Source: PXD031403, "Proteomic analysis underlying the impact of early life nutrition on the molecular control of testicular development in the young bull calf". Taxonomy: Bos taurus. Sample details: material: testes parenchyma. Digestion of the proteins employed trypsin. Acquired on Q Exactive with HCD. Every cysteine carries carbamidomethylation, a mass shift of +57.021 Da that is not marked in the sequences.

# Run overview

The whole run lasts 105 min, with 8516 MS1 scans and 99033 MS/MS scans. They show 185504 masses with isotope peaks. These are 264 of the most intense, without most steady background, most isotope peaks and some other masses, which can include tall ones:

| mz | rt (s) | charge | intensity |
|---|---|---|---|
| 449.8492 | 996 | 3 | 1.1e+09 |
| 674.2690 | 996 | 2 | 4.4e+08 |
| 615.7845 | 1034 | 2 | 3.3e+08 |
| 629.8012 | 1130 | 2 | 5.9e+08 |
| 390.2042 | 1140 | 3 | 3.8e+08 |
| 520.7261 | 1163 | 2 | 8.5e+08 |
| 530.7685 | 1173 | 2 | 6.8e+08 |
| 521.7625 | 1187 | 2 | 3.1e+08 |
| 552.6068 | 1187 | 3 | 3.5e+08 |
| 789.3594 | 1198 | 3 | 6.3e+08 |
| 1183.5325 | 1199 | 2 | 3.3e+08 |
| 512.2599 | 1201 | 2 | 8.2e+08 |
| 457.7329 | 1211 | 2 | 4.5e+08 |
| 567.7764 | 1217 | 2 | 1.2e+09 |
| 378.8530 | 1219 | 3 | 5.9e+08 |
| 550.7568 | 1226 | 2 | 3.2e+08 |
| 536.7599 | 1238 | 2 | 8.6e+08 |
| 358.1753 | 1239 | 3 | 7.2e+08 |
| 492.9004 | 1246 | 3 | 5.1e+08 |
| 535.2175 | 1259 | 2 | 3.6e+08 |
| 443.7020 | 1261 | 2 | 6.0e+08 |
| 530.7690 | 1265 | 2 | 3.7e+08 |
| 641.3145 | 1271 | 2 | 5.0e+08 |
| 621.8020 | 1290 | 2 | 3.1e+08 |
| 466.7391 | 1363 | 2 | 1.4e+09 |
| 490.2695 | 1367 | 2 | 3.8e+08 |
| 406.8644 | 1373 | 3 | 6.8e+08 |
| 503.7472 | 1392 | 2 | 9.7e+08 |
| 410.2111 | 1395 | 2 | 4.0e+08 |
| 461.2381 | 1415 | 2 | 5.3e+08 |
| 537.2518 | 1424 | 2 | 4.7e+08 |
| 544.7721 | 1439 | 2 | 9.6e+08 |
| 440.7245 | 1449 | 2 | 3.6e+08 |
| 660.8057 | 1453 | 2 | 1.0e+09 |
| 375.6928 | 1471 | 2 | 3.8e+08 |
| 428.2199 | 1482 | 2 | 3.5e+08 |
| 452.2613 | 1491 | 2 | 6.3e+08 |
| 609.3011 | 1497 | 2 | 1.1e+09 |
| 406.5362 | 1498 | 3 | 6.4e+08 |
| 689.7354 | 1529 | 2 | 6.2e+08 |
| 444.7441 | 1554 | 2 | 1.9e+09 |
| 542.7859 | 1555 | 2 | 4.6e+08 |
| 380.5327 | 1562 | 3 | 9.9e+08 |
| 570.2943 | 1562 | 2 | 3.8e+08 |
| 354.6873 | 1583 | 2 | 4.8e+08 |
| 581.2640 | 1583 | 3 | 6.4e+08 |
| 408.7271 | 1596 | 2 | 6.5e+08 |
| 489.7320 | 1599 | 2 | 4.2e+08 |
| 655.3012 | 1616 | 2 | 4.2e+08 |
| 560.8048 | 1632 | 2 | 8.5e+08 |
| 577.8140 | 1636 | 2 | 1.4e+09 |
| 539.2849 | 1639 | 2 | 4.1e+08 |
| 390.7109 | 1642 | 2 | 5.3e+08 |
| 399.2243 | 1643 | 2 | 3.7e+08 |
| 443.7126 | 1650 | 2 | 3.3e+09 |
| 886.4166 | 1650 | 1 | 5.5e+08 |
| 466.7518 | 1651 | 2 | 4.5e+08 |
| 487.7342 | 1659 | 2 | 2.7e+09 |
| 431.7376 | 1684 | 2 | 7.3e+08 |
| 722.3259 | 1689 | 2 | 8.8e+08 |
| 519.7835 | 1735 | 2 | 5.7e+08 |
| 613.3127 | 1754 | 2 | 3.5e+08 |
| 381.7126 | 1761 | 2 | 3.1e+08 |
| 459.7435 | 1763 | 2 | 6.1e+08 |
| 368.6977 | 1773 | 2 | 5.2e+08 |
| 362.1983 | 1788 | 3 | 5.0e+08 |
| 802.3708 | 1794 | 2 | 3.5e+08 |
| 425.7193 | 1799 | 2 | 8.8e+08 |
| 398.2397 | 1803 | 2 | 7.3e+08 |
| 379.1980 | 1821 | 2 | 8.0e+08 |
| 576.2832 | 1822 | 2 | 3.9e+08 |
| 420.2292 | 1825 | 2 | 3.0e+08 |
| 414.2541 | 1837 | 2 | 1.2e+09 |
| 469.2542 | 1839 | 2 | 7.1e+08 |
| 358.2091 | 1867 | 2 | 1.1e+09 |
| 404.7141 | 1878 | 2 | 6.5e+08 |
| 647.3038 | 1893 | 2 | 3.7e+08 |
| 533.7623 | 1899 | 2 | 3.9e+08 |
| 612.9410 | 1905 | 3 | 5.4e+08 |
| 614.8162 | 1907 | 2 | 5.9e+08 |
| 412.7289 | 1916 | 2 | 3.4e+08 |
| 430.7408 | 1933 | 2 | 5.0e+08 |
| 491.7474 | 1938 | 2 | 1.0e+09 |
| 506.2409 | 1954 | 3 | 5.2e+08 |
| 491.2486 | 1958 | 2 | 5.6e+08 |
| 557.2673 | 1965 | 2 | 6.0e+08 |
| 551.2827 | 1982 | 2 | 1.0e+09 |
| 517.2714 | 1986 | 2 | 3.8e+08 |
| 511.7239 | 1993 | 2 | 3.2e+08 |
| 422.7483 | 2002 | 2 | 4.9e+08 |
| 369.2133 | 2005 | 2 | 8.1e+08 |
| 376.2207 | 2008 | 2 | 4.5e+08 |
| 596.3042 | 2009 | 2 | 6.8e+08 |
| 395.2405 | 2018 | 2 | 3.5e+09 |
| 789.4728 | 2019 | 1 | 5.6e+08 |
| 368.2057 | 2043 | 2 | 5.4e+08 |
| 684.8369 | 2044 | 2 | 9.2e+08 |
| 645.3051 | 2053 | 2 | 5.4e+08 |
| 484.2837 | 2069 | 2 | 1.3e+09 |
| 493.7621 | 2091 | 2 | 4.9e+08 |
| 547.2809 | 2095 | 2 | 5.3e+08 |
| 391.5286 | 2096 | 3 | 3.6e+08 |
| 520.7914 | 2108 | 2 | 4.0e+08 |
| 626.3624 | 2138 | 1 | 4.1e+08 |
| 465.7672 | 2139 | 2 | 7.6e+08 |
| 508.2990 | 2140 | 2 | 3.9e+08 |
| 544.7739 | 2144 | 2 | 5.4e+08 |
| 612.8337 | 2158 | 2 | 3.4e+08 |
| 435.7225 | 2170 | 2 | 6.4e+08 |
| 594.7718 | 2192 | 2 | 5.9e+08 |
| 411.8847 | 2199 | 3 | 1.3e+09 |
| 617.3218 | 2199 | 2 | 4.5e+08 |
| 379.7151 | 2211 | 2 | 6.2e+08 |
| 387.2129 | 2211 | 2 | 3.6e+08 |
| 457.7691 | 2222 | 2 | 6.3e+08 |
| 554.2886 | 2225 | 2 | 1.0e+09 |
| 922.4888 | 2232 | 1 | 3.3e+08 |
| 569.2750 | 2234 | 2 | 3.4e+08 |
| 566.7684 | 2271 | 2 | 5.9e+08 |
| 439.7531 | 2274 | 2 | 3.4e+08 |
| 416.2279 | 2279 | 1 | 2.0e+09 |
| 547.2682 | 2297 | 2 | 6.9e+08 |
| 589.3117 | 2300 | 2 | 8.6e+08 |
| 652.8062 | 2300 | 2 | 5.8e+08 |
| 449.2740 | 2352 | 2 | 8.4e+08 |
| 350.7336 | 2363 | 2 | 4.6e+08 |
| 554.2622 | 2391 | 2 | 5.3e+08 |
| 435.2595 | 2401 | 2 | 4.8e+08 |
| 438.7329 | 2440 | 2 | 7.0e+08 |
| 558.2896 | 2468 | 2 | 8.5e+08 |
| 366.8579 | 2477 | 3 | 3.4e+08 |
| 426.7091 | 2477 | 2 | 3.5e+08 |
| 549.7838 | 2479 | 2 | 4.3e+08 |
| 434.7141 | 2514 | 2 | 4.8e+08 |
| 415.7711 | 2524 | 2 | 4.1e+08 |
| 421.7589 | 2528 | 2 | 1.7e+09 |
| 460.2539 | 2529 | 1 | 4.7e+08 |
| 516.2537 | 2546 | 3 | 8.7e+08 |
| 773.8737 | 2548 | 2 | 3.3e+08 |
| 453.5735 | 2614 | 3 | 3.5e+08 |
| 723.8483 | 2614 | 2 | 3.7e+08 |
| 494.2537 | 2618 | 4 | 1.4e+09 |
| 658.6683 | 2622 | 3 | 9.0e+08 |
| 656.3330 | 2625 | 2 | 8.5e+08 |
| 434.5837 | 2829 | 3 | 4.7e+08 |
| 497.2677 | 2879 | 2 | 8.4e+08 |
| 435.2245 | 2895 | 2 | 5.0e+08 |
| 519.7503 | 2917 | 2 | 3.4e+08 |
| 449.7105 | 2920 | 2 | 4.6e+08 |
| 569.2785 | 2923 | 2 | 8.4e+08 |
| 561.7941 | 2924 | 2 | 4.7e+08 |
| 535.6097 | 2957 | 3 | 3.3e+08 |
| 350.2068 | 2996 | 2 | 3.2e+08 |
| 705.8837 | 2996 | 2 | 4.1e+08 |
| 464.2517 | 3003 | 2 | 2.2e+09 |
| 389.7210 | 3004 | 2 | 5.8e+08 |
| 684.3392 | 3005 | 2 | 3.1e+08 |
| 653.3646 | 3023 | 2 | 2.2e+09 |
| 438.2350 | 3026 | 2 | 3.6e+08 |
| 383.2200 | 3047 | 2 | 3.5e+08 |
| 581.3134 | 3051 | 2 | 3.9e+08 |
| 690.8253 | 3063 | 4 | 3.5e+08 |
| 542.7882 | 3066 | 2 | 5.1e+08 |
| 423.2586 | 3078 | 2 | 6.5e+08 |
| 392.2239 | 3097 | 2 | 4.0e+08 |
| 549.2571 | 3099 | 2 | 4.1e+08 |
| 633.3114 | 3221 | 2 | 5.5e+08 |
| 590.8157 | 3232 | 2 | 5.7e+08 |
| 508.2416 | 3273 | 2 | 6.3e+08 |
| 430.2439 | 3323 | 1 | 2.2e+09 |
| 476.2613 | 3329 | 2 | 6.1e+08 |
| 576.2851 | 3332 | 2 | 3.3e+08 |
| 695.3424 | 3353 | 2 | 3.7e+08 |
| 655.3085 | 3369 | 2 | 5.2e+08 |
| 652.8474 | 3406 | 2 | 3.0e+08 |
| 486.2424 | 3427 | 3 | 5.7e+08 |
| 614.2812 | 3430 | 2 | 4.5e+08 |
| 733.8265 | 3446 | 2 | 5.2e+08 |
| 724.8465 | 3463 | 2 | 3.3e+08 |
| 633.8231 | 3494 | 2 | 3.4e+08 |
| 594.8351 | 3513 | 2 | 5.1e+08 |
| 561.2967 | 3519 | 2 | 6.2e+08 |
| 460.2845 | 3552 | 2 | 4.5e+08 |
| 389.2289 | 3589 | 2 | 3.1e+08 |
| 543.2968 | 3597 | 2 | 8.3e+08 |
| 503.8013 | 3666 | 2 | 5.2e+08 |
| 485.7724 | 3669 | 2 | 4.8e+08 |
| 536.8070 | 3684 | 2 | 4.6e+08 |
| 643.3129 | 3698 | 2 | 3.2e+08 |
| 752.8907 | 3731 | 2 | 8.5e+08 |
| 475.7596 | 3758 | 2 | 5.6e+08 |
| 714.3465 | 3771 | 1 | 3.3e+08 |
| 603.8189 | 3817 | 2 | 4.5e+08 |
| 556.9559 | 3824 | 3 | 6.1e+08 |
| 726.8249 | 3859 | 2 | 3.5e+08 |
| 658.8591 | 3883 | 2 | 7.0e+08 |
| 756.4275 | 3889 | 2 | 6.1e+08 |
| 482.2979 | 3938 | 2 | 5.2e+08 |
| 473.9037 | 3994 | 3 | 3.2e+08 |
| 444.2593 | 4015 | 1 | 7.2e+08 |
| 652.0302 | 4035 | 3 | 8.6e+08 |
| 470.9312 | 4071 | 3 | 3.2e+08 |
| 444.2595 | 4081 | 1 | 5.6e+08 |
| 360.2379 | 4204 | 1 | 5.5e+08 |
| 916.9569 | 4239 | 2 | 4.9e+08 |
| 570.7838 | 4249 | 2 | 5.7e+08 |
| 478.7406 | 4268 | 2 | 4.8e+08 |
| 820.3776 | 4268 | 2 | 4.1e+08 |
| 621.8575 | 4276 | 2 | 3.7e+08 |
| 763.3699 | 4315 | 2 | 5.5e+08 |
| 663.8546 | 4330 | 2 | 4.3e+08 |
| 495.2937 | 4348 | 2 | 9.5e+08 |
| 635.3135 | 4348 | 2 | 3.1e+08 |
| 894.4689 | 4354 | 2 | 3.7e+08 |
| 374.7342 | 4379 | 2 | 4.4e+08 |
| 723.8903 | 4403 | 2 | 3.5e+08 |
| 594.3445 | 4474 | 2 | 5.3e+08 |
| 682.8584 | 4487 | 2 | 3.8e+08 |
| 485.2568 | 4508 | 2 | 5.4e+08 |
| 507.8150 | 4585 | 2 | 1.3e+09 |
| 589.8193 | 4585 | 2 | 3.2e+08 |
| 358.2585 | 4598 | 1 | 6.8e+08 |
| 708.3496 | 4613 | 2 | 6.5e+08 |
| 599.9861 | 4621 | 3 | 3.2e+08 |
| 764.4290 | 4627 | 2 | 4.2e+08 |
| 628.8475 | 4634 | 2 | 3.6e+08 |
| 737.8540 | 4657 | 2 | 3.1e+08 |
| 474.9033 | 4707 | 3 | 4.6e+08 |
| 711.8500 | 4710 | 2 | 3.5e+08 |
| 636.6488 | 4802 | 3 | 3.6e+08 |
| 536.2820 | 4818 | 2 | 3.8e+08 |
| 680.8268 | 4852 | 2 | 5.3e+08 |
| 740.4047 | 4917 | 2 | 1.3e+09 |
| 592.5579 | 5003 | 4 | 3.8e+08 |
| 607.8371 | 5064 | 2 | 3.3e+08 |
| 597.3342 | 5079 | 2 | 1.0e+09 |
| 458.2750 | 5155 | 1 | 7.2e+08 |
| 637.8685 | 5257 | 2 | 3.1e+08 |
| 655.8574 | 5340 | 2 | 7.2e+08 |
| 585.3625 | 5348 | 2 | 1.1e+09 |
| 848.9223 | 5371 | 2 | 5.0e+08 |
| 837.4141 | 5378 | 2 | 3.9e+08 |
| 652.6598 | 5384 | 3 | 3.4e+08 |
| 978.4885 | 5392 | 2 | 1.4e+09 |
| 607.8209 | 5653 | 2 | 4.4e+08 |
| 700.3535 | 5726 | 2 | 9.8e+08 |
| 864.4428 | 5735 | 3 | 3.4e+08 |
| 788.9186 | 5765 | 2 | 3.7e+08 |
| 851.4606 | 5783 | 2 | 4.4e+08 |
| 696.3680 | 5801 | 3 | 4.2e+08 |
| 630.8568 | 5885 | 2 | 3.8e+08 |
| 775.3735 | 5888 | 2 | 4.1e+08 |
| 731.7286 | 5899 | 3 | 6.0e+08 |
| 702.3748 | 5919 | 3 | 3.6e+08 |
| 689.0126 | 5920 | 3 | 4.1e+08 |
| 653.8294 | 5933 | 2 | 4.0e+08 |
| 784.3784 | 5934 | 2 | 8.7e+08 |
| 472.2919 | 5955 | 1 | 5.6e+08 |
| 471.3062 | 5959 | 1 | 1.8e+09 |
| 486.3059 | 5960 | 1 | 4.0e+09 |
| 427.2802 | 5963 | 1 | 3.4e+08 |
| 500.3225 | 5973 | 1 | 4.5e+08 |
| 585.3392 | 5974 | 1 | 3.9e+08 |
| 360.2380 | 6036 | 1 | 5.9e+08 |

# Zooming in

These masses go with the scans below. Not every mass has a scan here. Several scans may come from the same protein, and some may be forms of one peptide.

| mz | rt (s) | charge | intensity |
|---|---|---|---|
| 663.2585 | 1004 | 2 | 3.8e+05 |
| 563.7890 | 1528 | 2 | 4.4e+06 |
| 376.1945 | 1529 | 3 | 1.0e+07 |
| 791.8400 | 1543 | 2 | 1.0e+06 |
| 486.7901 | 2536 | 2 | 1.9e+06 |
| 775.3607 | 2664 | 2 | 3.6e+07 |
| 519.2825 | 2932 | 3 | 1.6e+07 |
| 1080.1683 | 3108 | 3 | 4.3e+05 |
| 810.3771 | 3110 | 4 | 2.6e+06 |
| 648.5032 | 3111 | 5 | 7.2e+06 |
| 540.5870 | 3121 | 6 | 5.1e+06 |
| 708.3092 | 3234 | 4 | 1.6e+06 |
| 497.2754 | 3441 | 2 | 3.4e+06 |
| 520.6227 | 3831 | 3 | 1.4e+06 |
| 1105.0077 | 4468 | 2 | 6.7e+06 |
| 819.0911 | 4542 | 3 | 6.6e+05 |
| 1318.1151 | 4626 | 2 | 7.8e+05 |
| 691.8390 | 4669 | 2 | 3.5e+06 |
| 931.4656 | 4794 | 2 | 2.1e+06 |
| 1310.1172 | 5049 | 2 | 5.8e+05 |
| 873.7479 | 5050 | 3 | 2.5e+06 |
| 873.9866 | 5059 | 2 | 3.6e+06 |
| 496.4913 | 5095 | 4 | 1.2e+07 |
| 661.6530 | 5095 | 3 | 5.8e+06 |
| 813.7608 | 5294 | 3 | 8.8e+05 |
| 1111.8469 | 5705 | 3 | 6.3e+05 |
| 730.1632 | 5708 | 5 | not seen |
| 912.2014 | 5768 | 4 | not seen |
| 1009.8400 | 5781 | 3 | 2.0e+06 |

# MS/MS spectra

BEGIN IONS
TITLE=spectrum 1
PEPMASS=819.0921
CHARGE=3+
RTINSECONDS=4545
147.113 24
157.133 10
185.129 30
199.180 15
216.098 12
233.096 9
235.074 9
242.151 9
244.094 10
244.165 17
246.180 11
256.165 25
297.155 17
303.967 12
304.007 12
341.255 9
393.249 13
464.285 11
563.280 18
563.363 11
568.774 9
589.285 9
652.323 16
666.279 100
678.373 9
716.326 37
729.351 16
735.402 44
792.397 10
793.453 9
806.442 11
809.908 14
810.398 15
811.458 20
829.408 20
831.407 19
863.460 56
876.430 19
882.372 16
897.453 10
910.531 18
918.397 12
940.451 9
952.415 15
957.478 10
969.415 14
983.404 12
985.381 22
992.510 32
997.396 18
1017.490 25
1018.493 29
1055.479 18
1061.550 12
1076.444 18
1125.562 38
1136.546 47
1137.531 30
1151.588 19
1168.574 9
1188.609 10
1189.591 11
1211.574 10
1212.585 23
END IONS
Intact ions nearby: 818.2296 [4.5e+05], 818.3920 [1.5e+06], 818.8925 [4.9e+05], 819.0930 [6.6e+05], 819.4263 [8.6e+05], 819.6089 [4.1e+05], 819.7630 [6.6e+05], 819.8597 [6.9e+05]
Call: IAALQSAGVVVSM(ox)SPAQLGTTM(ox)YK
ID confidence: probable, 90%
Next best: none
From: Succinate--CoA ligase [ADP/GDP-forming] subunit alpha, mitochondrial (SUCLG1, Q58DR8)
Assignments: 147.113 y1, 157.133 a2, 185.129 b2, 216.098 SAG internal, 256.165 b3, 297.155 PAQ internal, 563.280 y10 2+, 652.323 y6-CH4SO, 716.326 y6, 793.453 b9-H2O, 811.458 b9, 829.408 y7, 910.531 b10, 940.451 y8-NH3, 957.478 y8, 1125.562 y10, 1212.585 y11

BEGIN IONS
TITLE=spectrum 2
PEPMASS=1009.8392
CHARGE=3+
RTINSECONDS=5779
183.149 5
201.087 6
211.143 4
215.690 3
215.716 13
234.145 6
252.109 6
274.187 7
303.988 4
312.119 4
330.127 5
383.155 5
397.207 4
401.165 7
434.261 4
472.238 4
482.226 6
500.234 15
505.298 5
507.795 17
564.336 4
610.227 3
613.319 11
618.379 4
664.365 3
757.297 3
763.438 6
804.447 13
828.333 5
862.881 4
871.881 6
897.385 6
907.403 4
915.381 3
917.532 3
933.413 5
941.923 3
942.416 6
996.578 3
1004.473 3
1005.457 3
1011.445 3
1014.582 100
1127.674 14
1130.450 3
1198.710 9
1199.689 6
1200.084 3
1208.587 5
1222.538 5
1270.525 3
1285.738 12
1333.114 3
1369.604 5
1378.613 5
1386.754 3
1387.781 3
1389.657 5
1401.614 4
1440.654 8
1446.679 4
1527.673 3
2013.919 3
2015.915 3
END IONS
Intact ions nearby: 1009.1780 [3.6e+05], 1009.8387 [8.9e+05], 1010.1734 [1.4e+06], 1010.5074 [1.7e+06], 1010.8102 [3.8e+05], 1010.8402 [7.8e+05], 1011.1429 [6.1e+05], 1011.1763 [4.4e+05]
Call: not identified

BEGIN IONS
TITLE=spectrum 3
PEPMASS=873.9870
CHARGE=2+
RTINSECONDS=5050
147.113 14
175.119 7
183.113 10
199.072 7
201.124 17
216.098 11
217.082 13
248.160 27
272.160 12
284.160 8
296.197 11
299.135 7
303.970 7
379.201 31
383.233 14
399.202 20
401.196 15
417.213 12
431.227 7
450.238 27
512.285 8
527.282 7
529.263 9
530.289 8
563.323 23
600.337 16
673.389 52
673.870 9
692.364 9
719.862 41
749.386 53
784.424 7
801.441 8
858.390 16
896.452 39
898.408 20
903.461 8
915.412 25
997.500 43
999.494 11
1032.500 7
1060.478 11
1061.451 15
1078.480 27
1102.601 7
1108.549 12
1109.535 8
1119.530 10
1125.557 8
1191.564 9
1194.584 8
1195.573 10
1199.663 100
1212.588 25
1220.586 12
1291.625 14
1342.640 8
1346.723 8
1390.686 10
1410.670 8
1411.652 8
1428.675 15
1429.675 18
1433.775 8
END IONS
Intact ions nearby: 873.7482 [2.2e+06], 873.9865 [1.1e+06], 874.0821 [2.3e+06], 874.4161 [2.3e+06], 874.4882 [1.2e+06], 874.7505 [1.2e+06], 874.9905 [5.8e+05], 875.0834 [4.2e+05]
Call: VTLSFPSTLQPGTGTLK
ID confidence: secure, 98%
Next best: none
From: Aminopeptidase (NPEPPS, E1BP91)
Assignments: 147.113 y1, 183.113 b2-H2O, 201.124 b2, 216.098 GTG internal, 296.197 b3-H2O, 383.233 b4-H2O, 527.282 PSTLQ internal, 530.289 b5-H2O, 600.337 y12 2+, 673.389 y7, 673.870 y13 2+, 784.424 y8-NH3, 801.441 y8, 1102.601 y11, 1199.663 y12, 1346.723 y13, 1433.775 y14
Apparently also in the isolation window: TGIEQGSNAGYLSESQTFGELAMTK, 3+, precursor 873.75. Ions: 248.160 y2, 272.160 b3, 379.201 y3, 450.238 y4, 529.263 b5, 563.323 y5, 692.364 y6, 749.386 y7, 858.390 b9, 896.452 y8, 915.412 b10, 997.500 y9, 1078.480 b11, 1125.557 y10, 1191.564 b12, 1212.588 y11, 1428.675 y13

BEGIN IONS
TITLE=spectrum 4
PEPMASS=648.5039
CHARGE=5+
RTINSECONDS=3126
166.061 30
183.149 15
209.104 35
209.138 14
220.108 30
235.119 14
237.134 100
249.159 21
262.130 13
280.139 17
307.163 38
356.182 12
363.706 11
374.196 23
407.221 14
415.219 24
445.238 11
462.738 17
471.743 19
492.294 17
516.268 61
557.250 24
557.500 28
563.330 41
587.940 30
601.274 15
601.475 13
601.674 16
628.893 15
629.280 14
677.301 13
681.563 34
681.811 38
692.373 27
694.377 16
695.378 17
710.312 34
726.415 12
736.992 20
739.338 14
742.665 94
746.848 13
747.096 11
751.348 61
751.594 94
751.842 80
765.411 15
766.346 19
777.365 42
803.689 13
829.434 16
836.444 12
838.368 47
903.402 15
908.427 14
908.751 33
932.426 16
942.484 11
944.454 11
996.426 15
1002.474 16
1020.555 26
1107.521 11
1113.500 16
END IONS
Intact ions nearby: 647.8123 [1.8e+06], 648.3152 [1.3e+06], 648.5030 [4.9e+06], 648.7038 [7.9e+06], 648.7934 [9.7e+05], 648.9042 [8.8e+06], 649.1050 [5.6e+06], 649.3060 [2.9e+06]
Call: VHHAAPLSEAPHDDAHGNFQYDHEAFLGR
ID confidence: secure, 99%
Next best: none
From: Reticulocalbin-3 (RCN3, Q2KJ39)
Assignments: 209.104 HA internal, 209.138 a2, 235.119 PH internal, 237.134 b2, 280.139 HAA internal, 307.163 b6 2+, 356.182 b3-H2O, 363.706 b7 2+, 374.196 b3, 407.221 b8 2+, 415.219 y7 2+, 445.238 b4, 462.738 b9-H2O 2+, 471.743 b9 2+, 492.294 y4, 516.268 b5, 563.330 y5, 587.940 y15 3+, 601.274 y27 5+, 601.475 y27 5+ isotope, 601.674 y27 5+ 2nd isotope, 692.373 y6, 710.312 y18 3+, 726.415 b7, 739.338 b14 2+, 742.665 y19 3+, 766.346 y20 3+, 777.365 y13 2+, 829.434 y7, 838.368 y22 3+, 908.427 y24 3+, 942.484 b9, 944.454 y8, 996.426 y17 2+, 1002.474 b19 2+, 1107.521 y9, 1113.500 y19 2+

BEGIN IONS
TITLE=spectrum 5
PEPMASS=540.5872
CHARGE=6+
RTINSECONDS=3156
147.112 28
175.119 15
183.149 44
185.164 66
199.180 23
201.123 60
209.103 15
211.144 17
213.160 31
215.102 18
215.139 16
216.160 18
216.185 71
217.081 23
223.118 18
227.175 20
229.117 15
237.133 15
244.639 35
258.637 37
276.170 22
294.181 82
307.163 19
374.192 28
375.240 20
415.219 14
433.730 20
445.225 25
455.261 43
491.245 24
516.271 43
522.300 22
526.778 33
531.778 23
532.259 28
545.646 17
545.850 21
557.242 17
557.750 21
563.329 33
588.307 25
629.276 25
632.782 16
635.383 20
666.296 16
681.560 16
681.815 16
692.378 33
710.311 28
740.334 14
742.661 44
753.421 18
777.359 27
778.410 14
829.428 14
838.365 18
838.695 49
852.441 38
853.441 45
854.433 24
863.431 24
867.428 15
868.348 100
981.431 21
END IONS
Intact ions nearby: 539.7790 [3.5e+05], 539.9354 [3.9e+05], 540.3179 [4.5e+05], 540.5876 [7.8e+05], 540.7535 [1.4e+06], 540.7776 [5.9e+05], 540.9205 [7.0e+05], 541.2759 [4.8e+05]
Same neutral mass as scan 4, in a different charge state. Recurring here: scan 4's y5, y6, y7, y7 2+, y13 2+, y18 3+, y19 3+ and y22 3+.
Call: VHHAAPLSEAPHDDAHGNFQYDHEAFLGR
ID confidence: probable, 90%
Next best: none
From: Reticulocalbin-3 (RCN3, Q2KJ39)
Assignments: 175.119 y1, 223.118 b4 2+, 237.133 b2, 258.637 b5 2+, 307.163 b6 2+, 374.192 b3, 415.219 y7 2+, 445.225 b4, 516.271 b5, 563.329 y5, 692.378 y6, 710.311 y18 3+, 740.334 y12-NH3 2+, 742.661 y19 3+, 777.359 y13 2+, 829.428 y7, 838.365 y22 3+, 838.695 y22 3+ isotope

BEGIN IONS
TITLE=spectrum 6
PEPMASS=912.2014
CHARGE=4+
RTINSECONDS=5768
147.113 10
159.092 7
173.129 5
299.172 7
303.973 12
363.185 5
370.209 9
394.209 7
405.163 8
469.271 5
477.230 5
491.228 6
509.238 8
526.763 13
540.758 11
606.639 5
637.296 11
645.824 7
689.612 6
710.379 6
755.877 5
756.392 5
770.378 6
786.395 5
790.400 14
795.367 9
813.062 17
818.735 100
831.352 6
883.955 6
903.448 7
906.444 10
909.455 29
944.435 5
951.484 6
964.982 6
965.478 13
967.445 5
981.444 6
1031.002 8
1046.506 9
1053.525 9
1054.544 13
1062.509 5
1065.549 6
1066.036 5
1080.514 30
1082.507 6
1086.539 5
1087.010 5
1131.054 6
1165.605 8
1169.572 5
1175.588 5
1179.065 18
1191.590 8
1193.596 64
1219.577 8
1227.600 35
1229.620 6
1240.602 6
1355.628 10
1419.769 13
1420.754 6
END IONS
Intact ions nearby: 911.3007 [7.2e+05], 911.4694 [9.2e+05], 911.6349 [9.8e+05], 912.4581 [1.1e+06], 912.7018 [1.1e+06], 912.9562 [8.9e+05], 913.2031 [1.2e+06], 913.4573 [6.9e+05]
Call: LNGSEVGHWVLPPAQDQPLVEANHLLHESDTDK
ID confidence: probable, 90%
Next best: none
From: Reticulocalbin-3 (RCN3, Q2KJ39)
Assignments: 147.113 y1, 159.092 imm W, 363.185 y3, 394.209 PPAQ internal, 509.238 PPAQD internal, 606.639 y16 3+, 637.296 PPAQDQ internal, 786.395 y21 3+, 795.367 y14-H2O 2+, 818.735 y22 3+, 831.352 y7, 906.444 b17-NH3 2+, 909.455 y16 2+, 944.435 y8, 951.484 y25 3+, 964.982 y17-NH3 2+, 965.478 y17-NH3 2+ isotope, 1031.002 y18 2+, 1062.509 b10-NH3, 1175.588 b11-NH3, 1179.065 y21 2+, 1227.600 y22 2+

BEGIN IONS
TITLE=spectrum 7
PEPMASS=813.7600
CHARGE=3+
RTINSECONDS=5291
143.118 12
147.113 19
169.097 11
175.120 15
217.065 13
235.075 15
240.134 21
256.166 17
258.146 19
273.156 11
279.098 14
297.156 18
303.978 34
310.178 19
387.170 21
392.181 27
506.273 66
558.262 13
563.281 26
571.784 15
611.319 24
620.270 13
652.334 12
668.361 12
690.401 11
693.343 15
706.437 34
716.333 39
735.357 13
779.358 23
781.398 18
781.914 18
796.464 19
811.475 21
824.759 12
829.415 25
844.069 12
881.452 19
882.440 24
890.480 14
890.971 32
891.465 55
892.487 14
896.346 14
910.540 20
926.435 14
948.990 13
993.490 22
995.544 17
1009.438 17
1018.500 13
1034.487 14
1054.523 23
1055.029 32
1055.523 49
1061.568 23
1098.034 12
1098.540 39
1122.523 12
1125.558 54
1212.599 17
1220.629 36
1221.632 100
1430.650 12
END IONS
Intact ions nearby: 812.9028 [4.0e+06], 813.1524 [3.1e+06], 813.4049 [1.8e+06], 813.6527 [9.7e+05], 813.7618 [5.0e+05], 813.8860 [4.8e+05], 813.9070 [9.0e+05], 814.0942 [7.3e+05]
Compared with scan 1, this peptide measures about 16.00 Da lighter. The peaks in common include scan 1's b9, b10, y1, y6, y7, y10, y10 2+ and y11.
Call: IAALQSAGVVVSMSPAQLGTTM(ox)YK
ID confidence: probable, 90%
Next best: none
From: Succinate--CoA ligase [ADP/GDP-forming] subunit alpha, mitochondrial (SUCLG1, Q58DR8)
Assignments: 147.113 y1, 256.166 b3, 310.178 y2, 558.262 y4, 563.281 y10 2+, 652.334 y6-CH4SO, 716.333 y6, 811.475 b9, 829.415 y7, 910.540 b10, 1061.568 y10-CH4SO, 1125.558 y10, 1212.599 y11, 1430.650 y13

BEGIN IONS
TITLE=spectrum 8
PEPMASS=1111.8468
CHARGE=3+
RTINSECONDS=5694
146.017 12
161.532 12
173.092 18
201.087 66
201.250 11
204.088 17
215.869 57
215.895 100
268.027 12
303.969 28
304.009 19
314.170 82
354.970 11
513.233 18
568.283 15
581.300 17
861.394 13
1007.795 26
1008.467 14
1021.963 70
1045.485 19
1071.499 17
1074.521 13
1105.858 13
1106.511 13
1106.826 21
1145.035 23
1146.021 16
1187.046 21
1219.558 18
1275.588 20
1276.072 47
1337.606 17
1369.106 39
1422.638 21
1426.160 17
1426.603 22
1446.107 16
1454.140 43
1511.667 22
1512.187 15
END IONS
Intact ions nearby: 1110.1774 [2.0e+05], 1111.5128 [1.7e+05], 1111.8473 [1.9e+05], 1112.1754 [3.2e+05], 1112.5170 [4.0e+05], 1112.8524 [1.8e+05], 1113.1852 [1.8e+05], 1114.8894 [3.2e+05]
Call: AEILGNWNM(ox)FVGSQATNYGEDLTRHHDEL
ID confidence: probable, 90%
Next best: none
From: Reticulocalbin-3 (RCN3, Q2KJ39)
Assignments: 173.092 a2, 201.087 b2, 314.170 b3, 513.233 y4, 568.283 y9 2+, 581.300 b6-NH3, 1021.963 y18 2+, 1045.485 b9, 1071.499 y19 2+, 1105.858 prec-H2O 3+, 1145.035 y20 2+, 1275.588 y22 2+, 1454.140 y25 2+

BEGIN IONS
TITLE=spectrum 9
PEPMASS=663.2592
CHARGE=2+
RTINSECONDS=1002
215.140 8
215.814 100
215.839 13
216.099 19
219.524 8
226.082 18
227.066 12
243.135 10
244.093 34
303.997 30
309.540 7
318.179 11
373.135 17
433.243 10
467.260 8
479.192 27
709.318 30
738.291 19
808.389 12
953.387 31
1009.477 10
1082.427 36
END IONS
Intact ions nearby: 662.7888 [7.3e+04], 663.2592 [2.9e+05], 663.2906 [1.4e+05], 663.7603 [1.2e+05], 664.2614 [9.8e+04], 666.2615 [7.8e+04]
Call: NEESQCVCGN(deam)K
ID confidence: probable, 85%
Next best: none
From: Pregnancy zone protein (LOC506828, F1MJK3)
Assignments: 216.099 a2, 226.082 b2-H2O, 227.066 b2-NH3, 244.093 b2, 373.135 b3, 479.192 y4, 738.291 y6, 953.387 y8, 1082.427 y9

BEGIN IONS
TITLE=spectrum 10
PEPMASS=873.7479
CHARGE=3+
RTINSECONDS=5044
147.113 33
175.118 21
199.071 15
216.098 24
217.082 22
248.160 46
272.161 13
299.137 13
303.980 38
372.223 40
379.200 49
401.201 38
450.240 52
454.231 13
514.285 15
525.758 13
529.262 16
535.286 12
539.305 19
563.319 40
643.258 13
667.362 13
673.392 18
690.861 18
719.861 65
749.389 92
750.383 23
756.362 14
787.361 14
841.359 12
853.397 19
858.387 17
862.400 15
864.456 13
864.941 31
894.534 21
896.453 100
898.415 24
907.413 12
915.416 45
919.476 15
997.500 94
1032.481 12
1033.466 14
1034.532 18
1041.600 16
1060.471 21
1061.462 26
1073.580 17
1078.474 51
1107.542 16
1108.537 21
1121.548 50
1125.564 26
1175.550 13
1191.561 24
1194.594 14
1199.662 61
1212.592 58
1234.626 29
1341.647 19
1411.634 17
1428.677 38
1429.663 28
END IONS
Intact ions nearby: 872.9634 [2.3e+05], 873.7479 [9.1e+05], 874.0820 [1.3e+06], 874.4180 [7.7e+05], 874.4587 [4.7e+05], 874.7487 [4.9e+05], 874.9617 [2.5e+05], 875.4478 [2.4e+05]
Call: TGIEQGSNAGYLSESQTFGELAMTK
ID confidence: secure, 99%
Next best: none
From: Trifunctional enzyme subunit alpha, mitochondrial (HADHA, Q3SZ00)
Assignments: 147.113 y1, 199.071 SE-H2O internal, 216.098 SQ internal, 217.082 SE internal, 248.160 y2, 272.161 b3, 379.200 y3, 401.201 b4, 450.240 y4, 529.262 b5, 563.319 y5, 749.389 y7, 787.361 b8, 841.359 b9-NH3, 858.387 b9, 896.453 y8, 915.416 b10, 997.500 y9, 1060.471 b11-H2O, 1061.462 b11-NH3, 1078.474 b11, 1107.542 y10-H2O, 1108.537 y10-NH3, 1125.564 y10, 1191.561 b12, 1194.594 y11-H2O, 1212.592 y11, 1341.647 y12, 1411.634 y13-NH3, 1428.677 y13

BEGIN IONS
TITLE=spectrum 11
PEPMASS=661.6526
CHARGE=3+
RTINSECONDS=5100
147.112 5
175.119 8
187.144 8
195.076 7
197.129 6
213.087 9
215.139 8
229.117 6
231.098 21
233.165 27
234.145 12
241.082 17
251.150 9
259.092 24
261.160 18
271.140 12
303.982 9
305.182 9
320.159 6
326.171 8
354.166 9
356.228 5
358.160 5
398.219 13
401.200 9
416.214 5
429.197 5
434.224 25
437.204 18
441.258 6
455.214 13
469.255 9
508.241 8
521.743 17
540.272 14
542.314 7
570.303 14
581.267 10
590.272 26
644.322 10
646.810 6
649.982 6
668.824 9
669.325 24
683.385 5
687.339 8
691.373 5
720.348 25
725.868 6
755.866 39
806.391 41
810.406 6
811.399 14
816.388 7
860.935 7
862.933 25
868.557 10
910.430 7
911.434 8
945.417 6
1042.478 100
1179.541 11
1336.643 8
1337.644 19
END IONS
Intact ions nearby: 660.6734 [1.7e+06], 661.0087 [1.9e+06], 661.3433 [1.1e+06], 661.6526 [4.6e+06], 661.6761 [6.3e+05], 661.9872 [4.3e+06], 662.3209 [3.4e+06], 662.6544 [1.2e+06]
Call: EELTAFLHPEEFPHMR
ID confidence: secure, 99%
Next best: none
From: Reticulocalbin-3 (RCN3, Q2KJ39)
Assignments: 175.119 y1, 187.144 LT-CO internal, 197.129 LT-H2O internal, 215.139 LT internal, 231.098 a2, 233.165 FL-CO internal, 241.082 b2-H2O, 251.150 LH internal, 259.092 b2, 261.160 FL internal, 320.159 TAF internal, 354.166 b3-H2O, 398.219 FLH internal, 455.214 b4-H2O, 469.255 AFLH internal, 521.743 y8 2+, 540.272 y4, 581.267 y9-H2O 2+, 590.272 y9 2+, 646.810 y10 2+, 687.339 y5, 720.348 y11 2+, 755.866 y12 2+, 806.391 y13 2+, 816.388 y6, 862.933 y14 2+, 945.417 y7, 1042.478 y8, 1179.541 y9

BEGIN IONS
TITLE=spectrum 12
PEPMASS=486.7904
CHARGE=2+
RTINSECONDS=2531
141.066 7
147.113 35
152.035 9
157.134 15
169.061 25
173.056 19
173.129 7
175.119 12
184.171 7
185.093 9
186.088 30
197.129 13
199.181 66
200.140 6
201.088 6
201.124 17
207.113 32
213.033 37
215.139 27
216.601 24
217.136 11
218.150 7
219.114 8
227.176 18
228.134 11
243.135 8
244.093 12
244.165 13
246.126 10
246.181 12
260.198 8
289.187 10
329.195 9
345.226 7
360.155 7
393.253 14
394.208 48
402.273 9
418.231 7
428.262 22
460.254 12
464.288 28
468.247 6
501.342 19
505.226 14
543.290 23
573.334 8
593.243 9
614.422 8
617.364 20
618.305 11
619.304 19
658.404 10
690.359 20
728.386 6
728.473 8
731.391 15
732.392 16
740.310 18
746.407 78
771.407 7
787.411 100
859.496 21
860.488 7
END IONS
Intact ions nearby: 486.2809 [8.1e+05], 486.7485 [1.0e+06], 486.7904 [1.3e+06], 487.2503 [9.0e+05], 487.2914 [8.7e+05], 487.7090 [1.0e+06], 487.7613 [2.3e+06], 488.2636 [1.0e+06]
Call: IIESVNGLK
ID confidence: secure, 99%
Next best: none
From: SKI2 subunit of superkiller complex (SKIC2, A0ABI0P467)
Assignments: 147.113 y1, 199.181 a2, 227.176 b2, 260.198 y2, 617.364 y6, 746.407 y7, 859.496 y8
Apparently also in the isolation window: GQPFDVGPR, 2+, precursor 486.75. Ions: 175.119 y1, 186.088 b2, 329.195 y3, 428.262 y4, 543.290 y5, 690.359 y6, 787.411 y7

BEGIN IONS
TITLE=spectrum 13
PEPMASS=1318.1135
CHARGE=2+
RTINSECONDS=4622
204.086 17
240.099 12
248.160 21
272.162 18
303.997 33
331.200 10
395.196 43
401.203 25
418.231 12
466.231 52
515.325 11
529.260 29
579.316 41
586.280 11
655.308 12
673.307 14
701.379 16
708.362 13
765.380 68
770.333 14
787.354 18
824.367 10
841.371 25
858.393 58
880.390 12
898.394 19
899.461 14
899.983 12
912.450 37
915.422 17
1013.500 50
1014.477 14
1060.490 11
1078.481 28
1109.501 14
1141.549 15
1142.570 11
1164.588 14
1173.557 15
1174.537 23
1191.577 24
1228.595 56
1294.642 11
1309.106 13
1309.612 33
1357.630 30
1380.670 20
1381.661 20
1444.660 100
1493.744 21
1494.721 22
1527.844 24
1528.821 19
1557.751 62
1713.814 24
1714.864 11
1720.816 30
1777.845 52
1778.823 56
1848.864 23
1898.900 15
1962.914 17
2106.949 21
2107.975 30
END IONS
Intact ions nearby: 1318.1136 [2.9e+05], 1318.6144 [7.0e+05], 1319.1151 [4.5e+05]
Relative to scan 10, this peptide measures about 15.99 Da heavier. Shared peaks include that scan's b4, b5, b8, b9, b10, b11, b12 and y2. Moved by the same mass: that scan's y3 to 395.196, y4 to 466.231, y5 to 579.316, y7 to 765.380, y8 to 912.450.
Call: TGIEQGSNAGYLSESQTFGELAM(ox)TK
ID confidence: secure, 99%
Next best: none
From: Trifunctional enzyme subunit alpha, mitochondrial (HADHA, Q3SZ00)
Assignments: 248.160 y2, 272.162 b3, 331.200 y3-CH4SO, 395.196 y3, 401.203 b4, 466.231 y4, 529.260 b5, 579.316 y5, 586.280 b6, 655.308 b7-H2O, 673.307 b7, 701.379 y7-CH4SO, 708.362 y6, 765.380 y7, 770.333 b8-NH3, 787.354 b8, 841.371 b9-NH3, 858.393 b9, 898.394 b10-NH3, 912.450 y8, 915.422 b10, 1013.500 y9, 1060.490 b11-H2O, 1078.481 b11, 1109.501 y21-NH3 2+, 1141.549 y10, 1164.588 y11-CH4SO, 1173.557 b12-H2O, 1174.537 b12-NH3, 1191.577 b12, 1228.595 y11, 1309.106 prec-H2O 2+, 1309.612 prec-NH3 2+, 1357.630 y12, 1380.670 y13-CH4SO, 1381.661 y13-CH4SO isotope, 1444.660 y13, 1493.744 y14-CH4SO, 1557.751 y14, 1720.816 y15, 1777.845 y16, 1848.864 y17, 1898.900 y18-CH4SO, 1962.914 y18, 2106.949 y20

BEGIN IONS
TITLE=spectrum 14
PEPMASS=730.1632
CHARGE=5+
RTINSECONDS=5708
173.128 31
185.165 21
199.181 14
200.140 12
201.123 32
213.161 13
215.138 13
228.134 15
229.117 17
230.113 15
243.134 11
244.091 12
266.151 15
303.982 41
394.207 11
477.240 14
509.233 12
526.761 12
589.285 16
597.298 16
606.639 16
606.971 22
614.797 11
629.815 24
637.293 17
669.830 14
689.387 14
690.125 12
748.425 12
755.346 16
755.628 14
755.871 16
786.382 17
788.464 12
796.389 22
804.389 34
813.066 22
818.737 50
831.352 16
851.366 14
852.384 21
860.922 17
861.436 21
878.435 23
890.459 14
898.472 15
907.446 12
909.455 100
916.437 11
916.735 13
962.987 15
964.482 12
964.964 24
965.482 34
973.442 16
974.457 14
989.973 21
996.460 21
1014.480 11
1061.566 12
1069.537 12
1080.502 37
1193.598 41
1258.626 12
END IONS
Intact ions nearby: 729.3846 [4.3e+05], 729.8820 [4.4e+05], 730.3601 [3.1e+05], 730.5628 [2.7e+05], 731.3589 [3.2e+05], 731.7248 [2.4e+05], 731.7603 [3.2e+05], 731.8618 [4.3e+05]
Compared with scan 6, the neutral mass is about 1.00 Da heavier. Recurring here: scan 6's y7, y16 2+, y16 3+, y21 3+ and y22 3+.
Call: LN(deam)GSEVGHWVLPPAQDQPLVEANHLLHESDTDK
ID confidence: favoured, 75%
Next best: none
From: Reticulocalbin-3 (RCN3, Q2KJ39), if the peptide is right
Assignments: 201.123 a2, 229.117 b2, 266.151 PPA internal, 394.207 PPAQ internal, 509.233 PPAQD internal, 589.285 y10-NH3 2+, 597.298 b11 2+, 606.639 y16 3+, 606.971 y16 3+ isotope, 637.293 PPAQDQ internal, 786.382 y21 3+, 804.389 y14 2+, 818.737 y22 3+, 831.352 y7, 860.922 y15 2+, 909.455 y16 2+, 964.482 y17-H2O 2+, 964.964 y17-NH3 2+, 1080.502 b10, 1193.598 b11

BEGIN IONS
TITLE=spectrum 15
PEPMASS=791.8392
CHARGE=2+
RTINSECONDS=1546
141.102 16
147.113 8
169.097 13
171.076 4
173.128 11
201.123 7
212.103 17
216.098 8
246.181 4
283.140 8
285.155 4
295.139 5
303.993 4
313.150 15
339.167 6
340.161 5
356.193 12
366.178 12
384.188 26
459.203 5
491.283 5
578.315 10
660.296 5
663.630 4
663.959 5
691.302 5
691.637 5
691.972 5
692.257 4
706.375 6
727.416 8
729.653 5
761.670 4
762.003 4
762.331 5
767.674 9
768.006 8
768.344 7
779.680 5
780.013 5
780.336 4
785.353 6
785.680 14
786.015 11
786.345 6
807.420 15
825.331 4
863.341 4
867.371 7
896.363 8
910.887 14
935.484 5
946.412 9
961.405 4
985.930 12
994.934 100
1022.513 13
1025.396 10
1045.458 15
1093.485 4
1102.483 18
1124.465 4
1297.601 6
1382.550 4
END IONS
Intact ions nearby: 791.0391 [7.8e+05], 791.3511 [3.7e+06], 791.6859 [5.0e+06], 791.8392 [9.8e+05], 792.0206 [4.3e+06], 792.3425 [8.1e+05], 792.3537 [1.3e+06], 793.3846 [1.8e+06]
Call: TVEEVEACM(ox)AGQDK
ID confidence: probable, 90%
Next best: none
From: Xaa-Pro dipeptidase (PEPD, A0AAA9U062)
Assignments: 147.113 y1, 173.128 a2, 201.123 b2, 459.203 b4, 825.331 y7, 896.363 y8, 961.405 y9-CH4SO, 1025.396 y9, 1124.465 y10, 1382.550 y12

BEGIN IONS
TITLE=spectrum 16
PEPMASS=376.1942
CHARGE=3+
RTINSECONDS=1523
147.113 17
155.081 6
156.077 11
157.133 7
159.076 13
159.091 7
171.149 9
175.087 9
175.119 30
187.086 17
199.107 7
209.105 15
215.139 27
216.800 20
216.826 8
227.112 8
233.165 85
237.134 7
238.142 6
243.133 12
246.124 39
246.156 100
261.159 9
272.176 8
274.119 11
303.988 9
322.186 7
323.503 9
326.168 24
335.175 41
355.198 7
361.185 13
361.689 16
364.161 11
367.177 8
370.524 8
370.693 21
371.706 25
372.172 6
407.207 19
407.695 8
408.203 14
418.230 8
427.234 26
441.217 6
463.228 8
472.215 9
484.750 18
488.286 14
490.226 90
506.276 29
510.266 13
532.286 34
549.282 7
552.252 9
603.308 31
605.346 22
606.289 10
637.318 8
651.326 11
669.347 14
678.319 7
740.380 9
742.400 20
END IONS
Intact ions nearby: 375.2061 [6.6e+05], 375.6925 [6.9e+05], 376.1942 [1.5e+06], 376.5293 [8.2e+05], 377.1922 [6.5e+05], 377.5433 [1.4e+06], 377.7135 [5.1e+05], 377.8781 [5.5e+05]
Call: SWIAHTQQR
ID confidence: probable, 90%
Next best: none
From: Reticulocalbin-3 (RCN3, Q2KJ39)
Assignments: 159.091 imm W, 175.119 y1, 246.124 a2, 274.119 b2, 322.186 IAH internal, 326.168 y5-H2O 2+, 335.175 y5 2+, 361.689 y6-H2O 2+, 370.524 prec-NH3 3+, 370.693 y6 2+, 418.230 y7-H2O 2+, 427.234 y7 2+, 532.286 y4, 651.326 y5-H2O, 669.347 y5, 740.380 y6

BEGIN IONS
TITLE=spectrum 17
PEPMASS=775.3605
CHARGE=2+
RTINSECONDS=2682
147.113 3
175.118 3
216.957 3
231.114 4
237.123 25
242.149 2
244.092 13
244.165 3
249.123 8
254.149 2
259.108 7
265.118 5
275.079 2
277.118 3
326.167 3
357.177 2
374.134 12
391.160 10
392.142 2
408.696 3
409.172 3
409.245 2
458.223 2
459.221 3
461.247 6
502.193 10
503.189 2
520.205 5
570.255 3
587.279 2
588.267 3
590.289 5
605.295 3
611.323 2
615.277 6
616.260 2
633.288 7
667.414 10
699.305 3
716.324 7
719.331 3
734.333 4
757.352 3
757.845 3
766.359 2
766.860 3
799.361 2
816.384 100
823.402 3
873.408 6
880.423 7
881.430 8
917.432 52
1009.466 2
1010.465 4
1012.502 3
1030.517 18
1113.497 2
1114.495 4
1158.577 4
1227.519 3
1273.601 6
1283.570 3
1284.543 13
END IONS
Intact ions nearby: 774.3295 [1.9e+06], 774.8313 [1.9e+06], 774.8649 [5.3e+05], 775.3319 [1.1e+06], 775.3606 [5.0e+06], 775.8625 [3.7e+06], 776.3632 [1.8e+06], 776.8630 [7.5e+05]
Call: EFDQLTPEESQAR
ID confidence: secure, 99%
Next best: none
From: Reticulocalbin-3 (RCN3, Q2KJ39)
Assignments: 175.118 y1, 242.149 QL internal, 244.092 DQ internal, 249.123 a2, 259.108 b2-H2O, 277.118 b2, 357.177 DQL internal, 374.134 b3-H2O, 391.160 FDQ internal, 392.142 b3, 408.696 y7 2+, 458.223 DQLT internal, 459.221 y8 2+, 461.247 y4, 502.193 b4-H2O, 520.205 b4, 590.289 y5, 605.295 a5, 615.277 b5-H2O, 616.260 b5-NH3, 633.288 b5, 716.324 b6-H2O, 719.331 y6, 734.333 b6, 766.359 prec-H2O 2+, 766.860 prec-H2O 2+ isotope, 799.361 y7-NH3, 816.384 y7, 917.432 y8, 1012.502 y9-H2O, 1030.517 y9, 1158.577 y10, 1273.601 y11
Apparently also in the isolation window: TYGGCEGPDAMYVK, 2+, precursor 774.33. Ions: 147.113 y1, 265.118 b2, 409.245 y3, 611.323 y5, 823.402 y7, 880.423 y8, 1009.466 y9

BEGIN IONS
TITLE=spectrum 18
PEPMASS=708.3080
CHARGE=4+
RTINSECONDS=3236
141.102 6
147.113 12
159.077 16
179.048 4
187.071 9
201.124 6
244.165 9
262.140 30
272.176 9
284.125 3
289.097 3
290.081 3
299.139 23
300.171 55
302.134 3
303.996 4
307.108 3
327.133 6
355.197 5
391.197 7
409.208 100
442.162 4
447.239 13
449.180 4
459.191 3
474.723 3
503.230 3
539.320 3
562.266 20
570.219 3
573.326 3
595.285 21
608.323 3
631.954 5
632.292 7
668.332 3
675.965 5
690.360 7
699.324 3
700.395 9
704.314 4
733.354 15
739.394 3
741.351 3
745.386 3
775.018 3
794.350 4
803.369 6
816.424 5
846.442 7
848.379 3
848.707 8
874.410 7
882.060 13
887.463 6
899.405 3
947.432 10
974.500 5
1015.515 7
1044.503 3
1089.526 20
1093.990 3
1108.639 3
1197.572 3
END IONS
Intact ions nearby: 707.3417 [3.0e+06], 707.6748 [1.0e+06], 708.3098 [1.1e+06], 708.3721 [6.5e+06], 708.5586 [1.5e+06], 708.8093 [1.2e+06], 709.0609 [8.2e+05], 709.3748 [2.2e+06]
Call: N(deam)ATYGHYEPGEEFHDVEDAETYKK
ID confidence: favoured, 75%
Next best: none
From: Reticulocalbin-3 (RCN3, Q2KJ39), if the peptide is right
Assignments: 147.113 y1, 159.077 a2, 187.071 b2, 539.320 y4, 631.954 y16 3+, 632.292 y16 3+ isotope, 739.394 y6, 741.351 y12 2+, 775.018 y19 3+, 848.379 y21 3+, 848.707 y21 3+ isotope, 882.060 y22 3+, 947.432 y16 2+, 1197.572 y10

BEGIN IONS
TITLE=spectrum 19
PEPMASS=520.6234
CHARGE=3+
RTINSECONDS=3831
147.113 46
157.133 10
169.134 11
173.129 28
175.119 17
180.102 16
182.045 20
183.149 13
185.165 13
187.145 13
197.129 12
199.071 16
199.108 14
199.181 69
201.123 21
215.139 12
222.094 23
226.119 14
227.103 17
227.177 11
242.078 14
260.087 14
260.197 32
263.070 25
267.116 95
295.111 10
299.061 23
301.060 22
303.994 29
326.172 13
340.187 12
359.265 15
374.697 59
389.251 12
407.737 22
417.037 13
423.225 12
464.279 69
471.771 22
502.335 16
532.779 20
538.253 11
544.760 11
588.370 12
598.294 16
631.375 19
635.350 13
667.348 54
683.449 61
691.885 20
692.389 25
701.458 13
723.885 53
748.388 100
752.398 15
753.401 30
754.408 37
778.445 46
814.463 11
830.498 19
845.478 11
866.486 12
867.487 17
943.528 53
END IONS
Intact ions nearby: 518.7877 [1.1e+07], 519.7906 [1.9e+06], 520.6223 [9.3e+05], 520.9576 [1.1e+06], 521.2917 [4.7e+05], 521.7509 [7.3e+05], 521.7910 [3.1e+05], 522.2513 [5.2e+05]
Call: ILM(ox)DKPEMNIVLK
ID confidence: probable, 90%
Next best: ILMDKPEM(ox)NIVLK [outside chance, 10%]
The site of the modification is ambiguous.
From: Aminopeptidase (NPEPPS, E1BP91)
Assignments for the leading candidate: 147.113 y1, 199.181 a2, 227.177 b2, 260.197 y2, 359.265 y3, 544.760 b9 2+, 635.350 y11-CH4SO 2+, 667.348 y11 2+, 691.885 y12-CH4SO 2+, 692.389 y12-CH4SO 2+ isotope, 723.885 y12 2+, 943.528 y8

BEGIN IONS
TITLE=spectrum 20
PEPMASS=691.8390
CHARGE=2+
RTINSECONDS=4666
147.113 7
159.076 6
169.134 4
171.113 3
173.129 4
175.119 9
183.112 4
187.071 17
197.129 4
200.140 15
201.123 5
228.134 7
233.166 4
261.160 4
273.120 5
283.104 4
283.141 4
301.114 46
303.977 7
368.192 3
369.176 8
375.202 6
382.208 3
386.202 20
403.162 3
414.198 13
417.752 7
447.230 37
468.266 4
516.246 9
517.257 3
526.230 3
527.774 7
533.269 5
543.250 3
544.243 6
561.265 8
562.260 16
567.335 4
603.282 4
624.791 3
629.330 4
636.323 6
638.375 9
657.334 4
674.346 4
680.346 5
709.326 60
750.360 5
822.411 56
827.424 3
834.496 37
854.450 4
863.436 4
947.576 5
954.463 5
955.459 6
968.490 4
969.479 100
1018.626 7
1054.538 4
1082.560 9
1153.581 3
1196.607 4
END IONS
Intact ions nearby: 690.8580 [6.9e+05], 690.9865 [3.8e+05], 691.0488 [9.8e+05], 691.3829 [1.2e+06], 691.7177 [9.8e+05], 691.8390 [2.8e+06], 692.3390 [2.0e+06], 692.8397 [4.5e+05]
Call: GENIFIFDGSQR
ID confidence: secure, 99%
Next best: none
From: Leukocyte surface antigen CD47 (CD47, Q9N0K1)
Assignments: 159.076 a2, 175.119 y1, 187.071 b2, 200.140 NI-CO internal, 228.134 NI internal, 233.166 IF-CO internal, 261.160 IF internal, 273.120 a3, 283.104 b3-H2O, 301.114 b3, 375.202 NIF internal, 386.202 a4, 414.198 b4, 447.230 y4, 533.269 y9-NH3 2+, 544.243 b5-NH3, 561.265 b5, 562.260 y5, 674.346 b6, 709.326 y6, 822.411 y7, 969.479 y8, 1082.560 y9, 1196.607 y10
Apparently also in the isolation window: GPQVTVDGEAVALPVAVGHVR, 3+, precursor 691.05. Ions: 283.141 b3, 382.208 b4, 468.266 y4, 567.335 y5, 638.375 y6, 834.496 y8, 947.576 y9

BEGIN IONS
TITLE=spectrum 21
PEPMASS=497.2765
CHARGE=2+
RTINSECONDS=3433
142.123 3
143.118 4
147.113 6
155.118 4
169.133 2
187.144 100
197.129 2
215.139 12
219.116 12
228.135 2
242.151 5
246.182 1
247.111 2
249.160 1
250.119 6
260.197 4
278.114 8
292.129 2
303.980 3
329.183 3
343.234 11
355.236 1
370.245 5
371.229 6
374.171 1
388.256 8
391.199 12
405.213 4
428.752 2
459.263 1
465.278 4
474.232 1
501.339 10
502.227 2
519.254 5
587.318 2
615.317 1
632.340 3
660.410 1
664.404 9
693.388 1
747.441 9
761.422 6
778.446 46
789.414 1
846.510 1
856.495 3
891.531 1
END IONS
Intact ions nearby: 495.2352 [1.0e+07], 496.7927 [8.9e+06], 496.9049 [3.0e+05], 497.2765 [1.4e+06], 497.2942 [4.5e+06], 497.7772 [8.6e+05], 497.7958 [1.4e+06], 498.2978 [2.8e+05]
Call: M(ox)VSGFIPVK
ID confidence: probable, 90%
Next best: none
From: Pregnancy zone protein (LOC506828, F1MJK3)
Assignments: 147.113 y1, 219.116 a2, 246.182 y2, 247.111 b2, 343.234 y3, 465.278 prec-CH4SO 2+, 474.232 b5-CH4SO, 587.318 b6-CH4SO, 660.410 y6, 747.441 y7, 846.510 y8
Apparently also in the isolation window: TINYIQLK, 2+, precursor 496.79. Ions: 215.139 b2, 260.197 y2, 329.183 b3, 388.256 y3, 501.339 y4, 664.404 y5, 778.446 y6, 891.531 y7

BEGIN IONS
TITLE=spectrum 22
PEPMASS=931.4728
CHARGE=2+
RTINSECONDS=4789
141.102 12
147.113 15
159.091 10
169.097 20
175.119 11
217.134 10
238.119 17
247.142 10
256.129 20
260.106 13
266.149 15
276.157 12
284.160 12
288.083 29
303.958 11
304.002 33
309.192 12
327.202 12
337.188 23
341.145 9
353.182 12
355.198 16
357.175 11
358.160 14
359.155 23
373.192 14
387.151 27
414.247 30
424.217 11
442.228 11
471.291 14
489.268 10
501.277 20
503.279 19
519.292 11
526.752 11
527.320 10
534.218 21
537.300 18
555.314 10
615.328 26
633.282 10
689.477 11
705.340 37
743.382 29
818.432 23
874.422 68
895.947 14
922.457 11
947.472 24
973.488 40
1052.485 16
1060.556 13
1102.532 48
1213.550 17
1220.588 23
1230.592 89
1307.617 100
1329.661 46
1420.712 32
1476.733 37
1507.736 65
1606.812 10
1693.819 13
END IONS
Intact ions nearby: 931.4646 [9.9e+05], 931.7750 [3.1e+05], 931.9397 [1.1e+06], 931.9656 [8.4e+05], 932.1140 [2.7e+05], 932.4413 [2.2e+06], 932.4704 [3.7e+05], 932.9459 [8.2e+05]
Call: APSVSISCLELSDNLEK
ID confidence: probable, 90%
Next best: none
From: Solute carrier family 30 member 1 (SLC30A1, E1BN60)
Assignments: 141.102 a2, 147.113 y1, 169.097 b2, 238.119 b3-H2O, 256.129 b3, 266.149 PSV-H2O internal, 276.157 y2, 284.160 PSV internal, 327.202 a4, 337.188 b4-H2O, 355.198 b4, 357.175 NLE internal, 424.217 b5-H2O, 442.228 b5, 503.279 y4, 527.320 a6, 537.300 b6-H2O, 555.314 b6, 705.340 y6, 818.432 y7, 895.947 y16 2+, 922.457 prec-H2O 2+, 947.472 y8, 1060.556 y9, 1220.588 y10, 1307.617 y11, 1420.712 y12, 1507.736 y13, 1606.812 y14, 1693.819 y15

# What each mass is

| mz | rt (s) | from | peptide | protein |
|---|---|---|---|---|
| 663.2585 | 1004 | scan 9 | NEESQCVCGN(deam)K | Pregnancy zone protein (F1MJK3) |
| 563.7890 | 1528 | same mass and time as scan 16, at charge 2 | SWIAHTQQR | RCN3 |
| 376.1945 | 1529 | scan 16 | SWIAHTQQR | RCN3 |
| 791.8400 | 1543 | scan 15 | TVEEVEACM(ox)AGQDK | PEPD |
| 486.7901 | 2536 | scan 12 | IIESVNGLK | SKIC2 |
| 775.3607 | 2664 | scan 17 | EFDQLTPEESQAR | RCN3 |
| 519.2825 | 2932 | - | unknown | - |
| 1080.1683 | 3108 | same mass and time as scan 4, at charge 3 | VHHAAPLSEAPHDDAHGNFQYDHEAFLGR | RCN3 |
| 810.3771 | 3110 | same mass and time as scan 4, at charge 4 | VHHAAPLSEAPHDDAHGNFQYDHEAFLGR | RCN3 |
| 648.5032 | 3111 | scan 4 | VHHAAPLSEAPHDDAHGNFQYDHEAFLGR | RCN3 |
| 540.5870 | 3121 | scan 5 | VHHAAPLSEAPHDDAHGNFQYDHEAFLGR | RCN3 |
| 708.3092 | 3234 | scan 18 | N(deam)ATYGHYEPGEEFHDVEDAETYKK (uncertain) | RCN3, if the peptide is right |
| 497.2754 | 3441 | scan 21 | M(ox)VSGFIPVK | Pregnancy zone protein (F1MJK3) |
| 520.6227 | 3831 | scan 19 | ILM(ox)DKPEMNIVLK (site uncertain) | NPEPPS |
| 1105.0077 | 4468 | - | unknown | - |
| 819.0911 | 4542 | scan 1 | IAALQSAGVVVSM(ox)SPAQLGTTM(ox)YK | SUCLG1 |
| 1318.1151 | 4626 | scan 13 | TGIEQGSNAGYLSESQTFGELAM(ox)TK | HADHA |
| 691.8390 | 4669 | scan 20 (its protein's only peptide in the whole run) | GENIFIFDGSQR | CD47 (rests on one peptide) |
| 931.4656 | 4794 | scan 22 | APSVSISCLELSDNLEK | SLC30A1 |
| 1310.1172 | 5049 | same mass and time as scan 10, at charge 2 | TGIEQGSNAGYLSESQTFGELAMTK | HADHA |
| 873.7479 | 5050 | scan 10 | TGIEQGSNAGYLSESQTFGELAMTK | HADHA |
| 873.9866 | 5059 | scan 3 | VTLSFPSTLQPGTGTLK | NPEPPS |
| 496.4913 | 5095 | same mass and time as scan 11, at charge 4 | EELTAFLHPEEFPHMR | RCN3 |
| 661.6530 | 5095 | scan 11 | EELTAFLHPEEFPHMR | RCN3 |
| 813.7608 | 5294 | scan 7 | IAALQSAGVVVSMSPAQLGTTM(ox)YK | SUCLG1 |
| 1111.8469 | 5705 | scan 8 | AEILGNWNM(ox)FVGSQATNYGEDLTRHHDEL | RCN3 |
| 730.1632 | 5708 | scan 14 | LN(deam)GSEVGHWVLPPAQDQPLVEANHLLHESDTDK (uncertain) | RCN3, if the peptide is right |
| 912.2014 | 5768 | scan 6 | LNGSEVGHWVLPPAQDQPLVEANHLLHESDTDK | RCN3 |
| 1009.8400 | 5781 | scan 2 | unknown | - |

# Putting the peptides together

- Scans 3 and 19: 2 peptides of Aminopeptidase (NPEPPS, E1BP91). These scans cover residues 131-147 and 561-573 of its 921 residues.
- Scans 4, 5, 6, 8, 11, 16 and 17: 6 peptides of Reticulocalbin-3 (RCN3, Q2KJ39). These scans cover residues 34-62, 67-79, 104-112, 186-201, 261-293 and 300-328 of its 328 residues. Scans 14 and 18 may belong here too.
- Scans 9 and 21: 2 peptides of Pregnancy zone protein (LOC506828, F1MJK3). These scans cover residues 857-867 and 1400-1408 of its 1491 residues.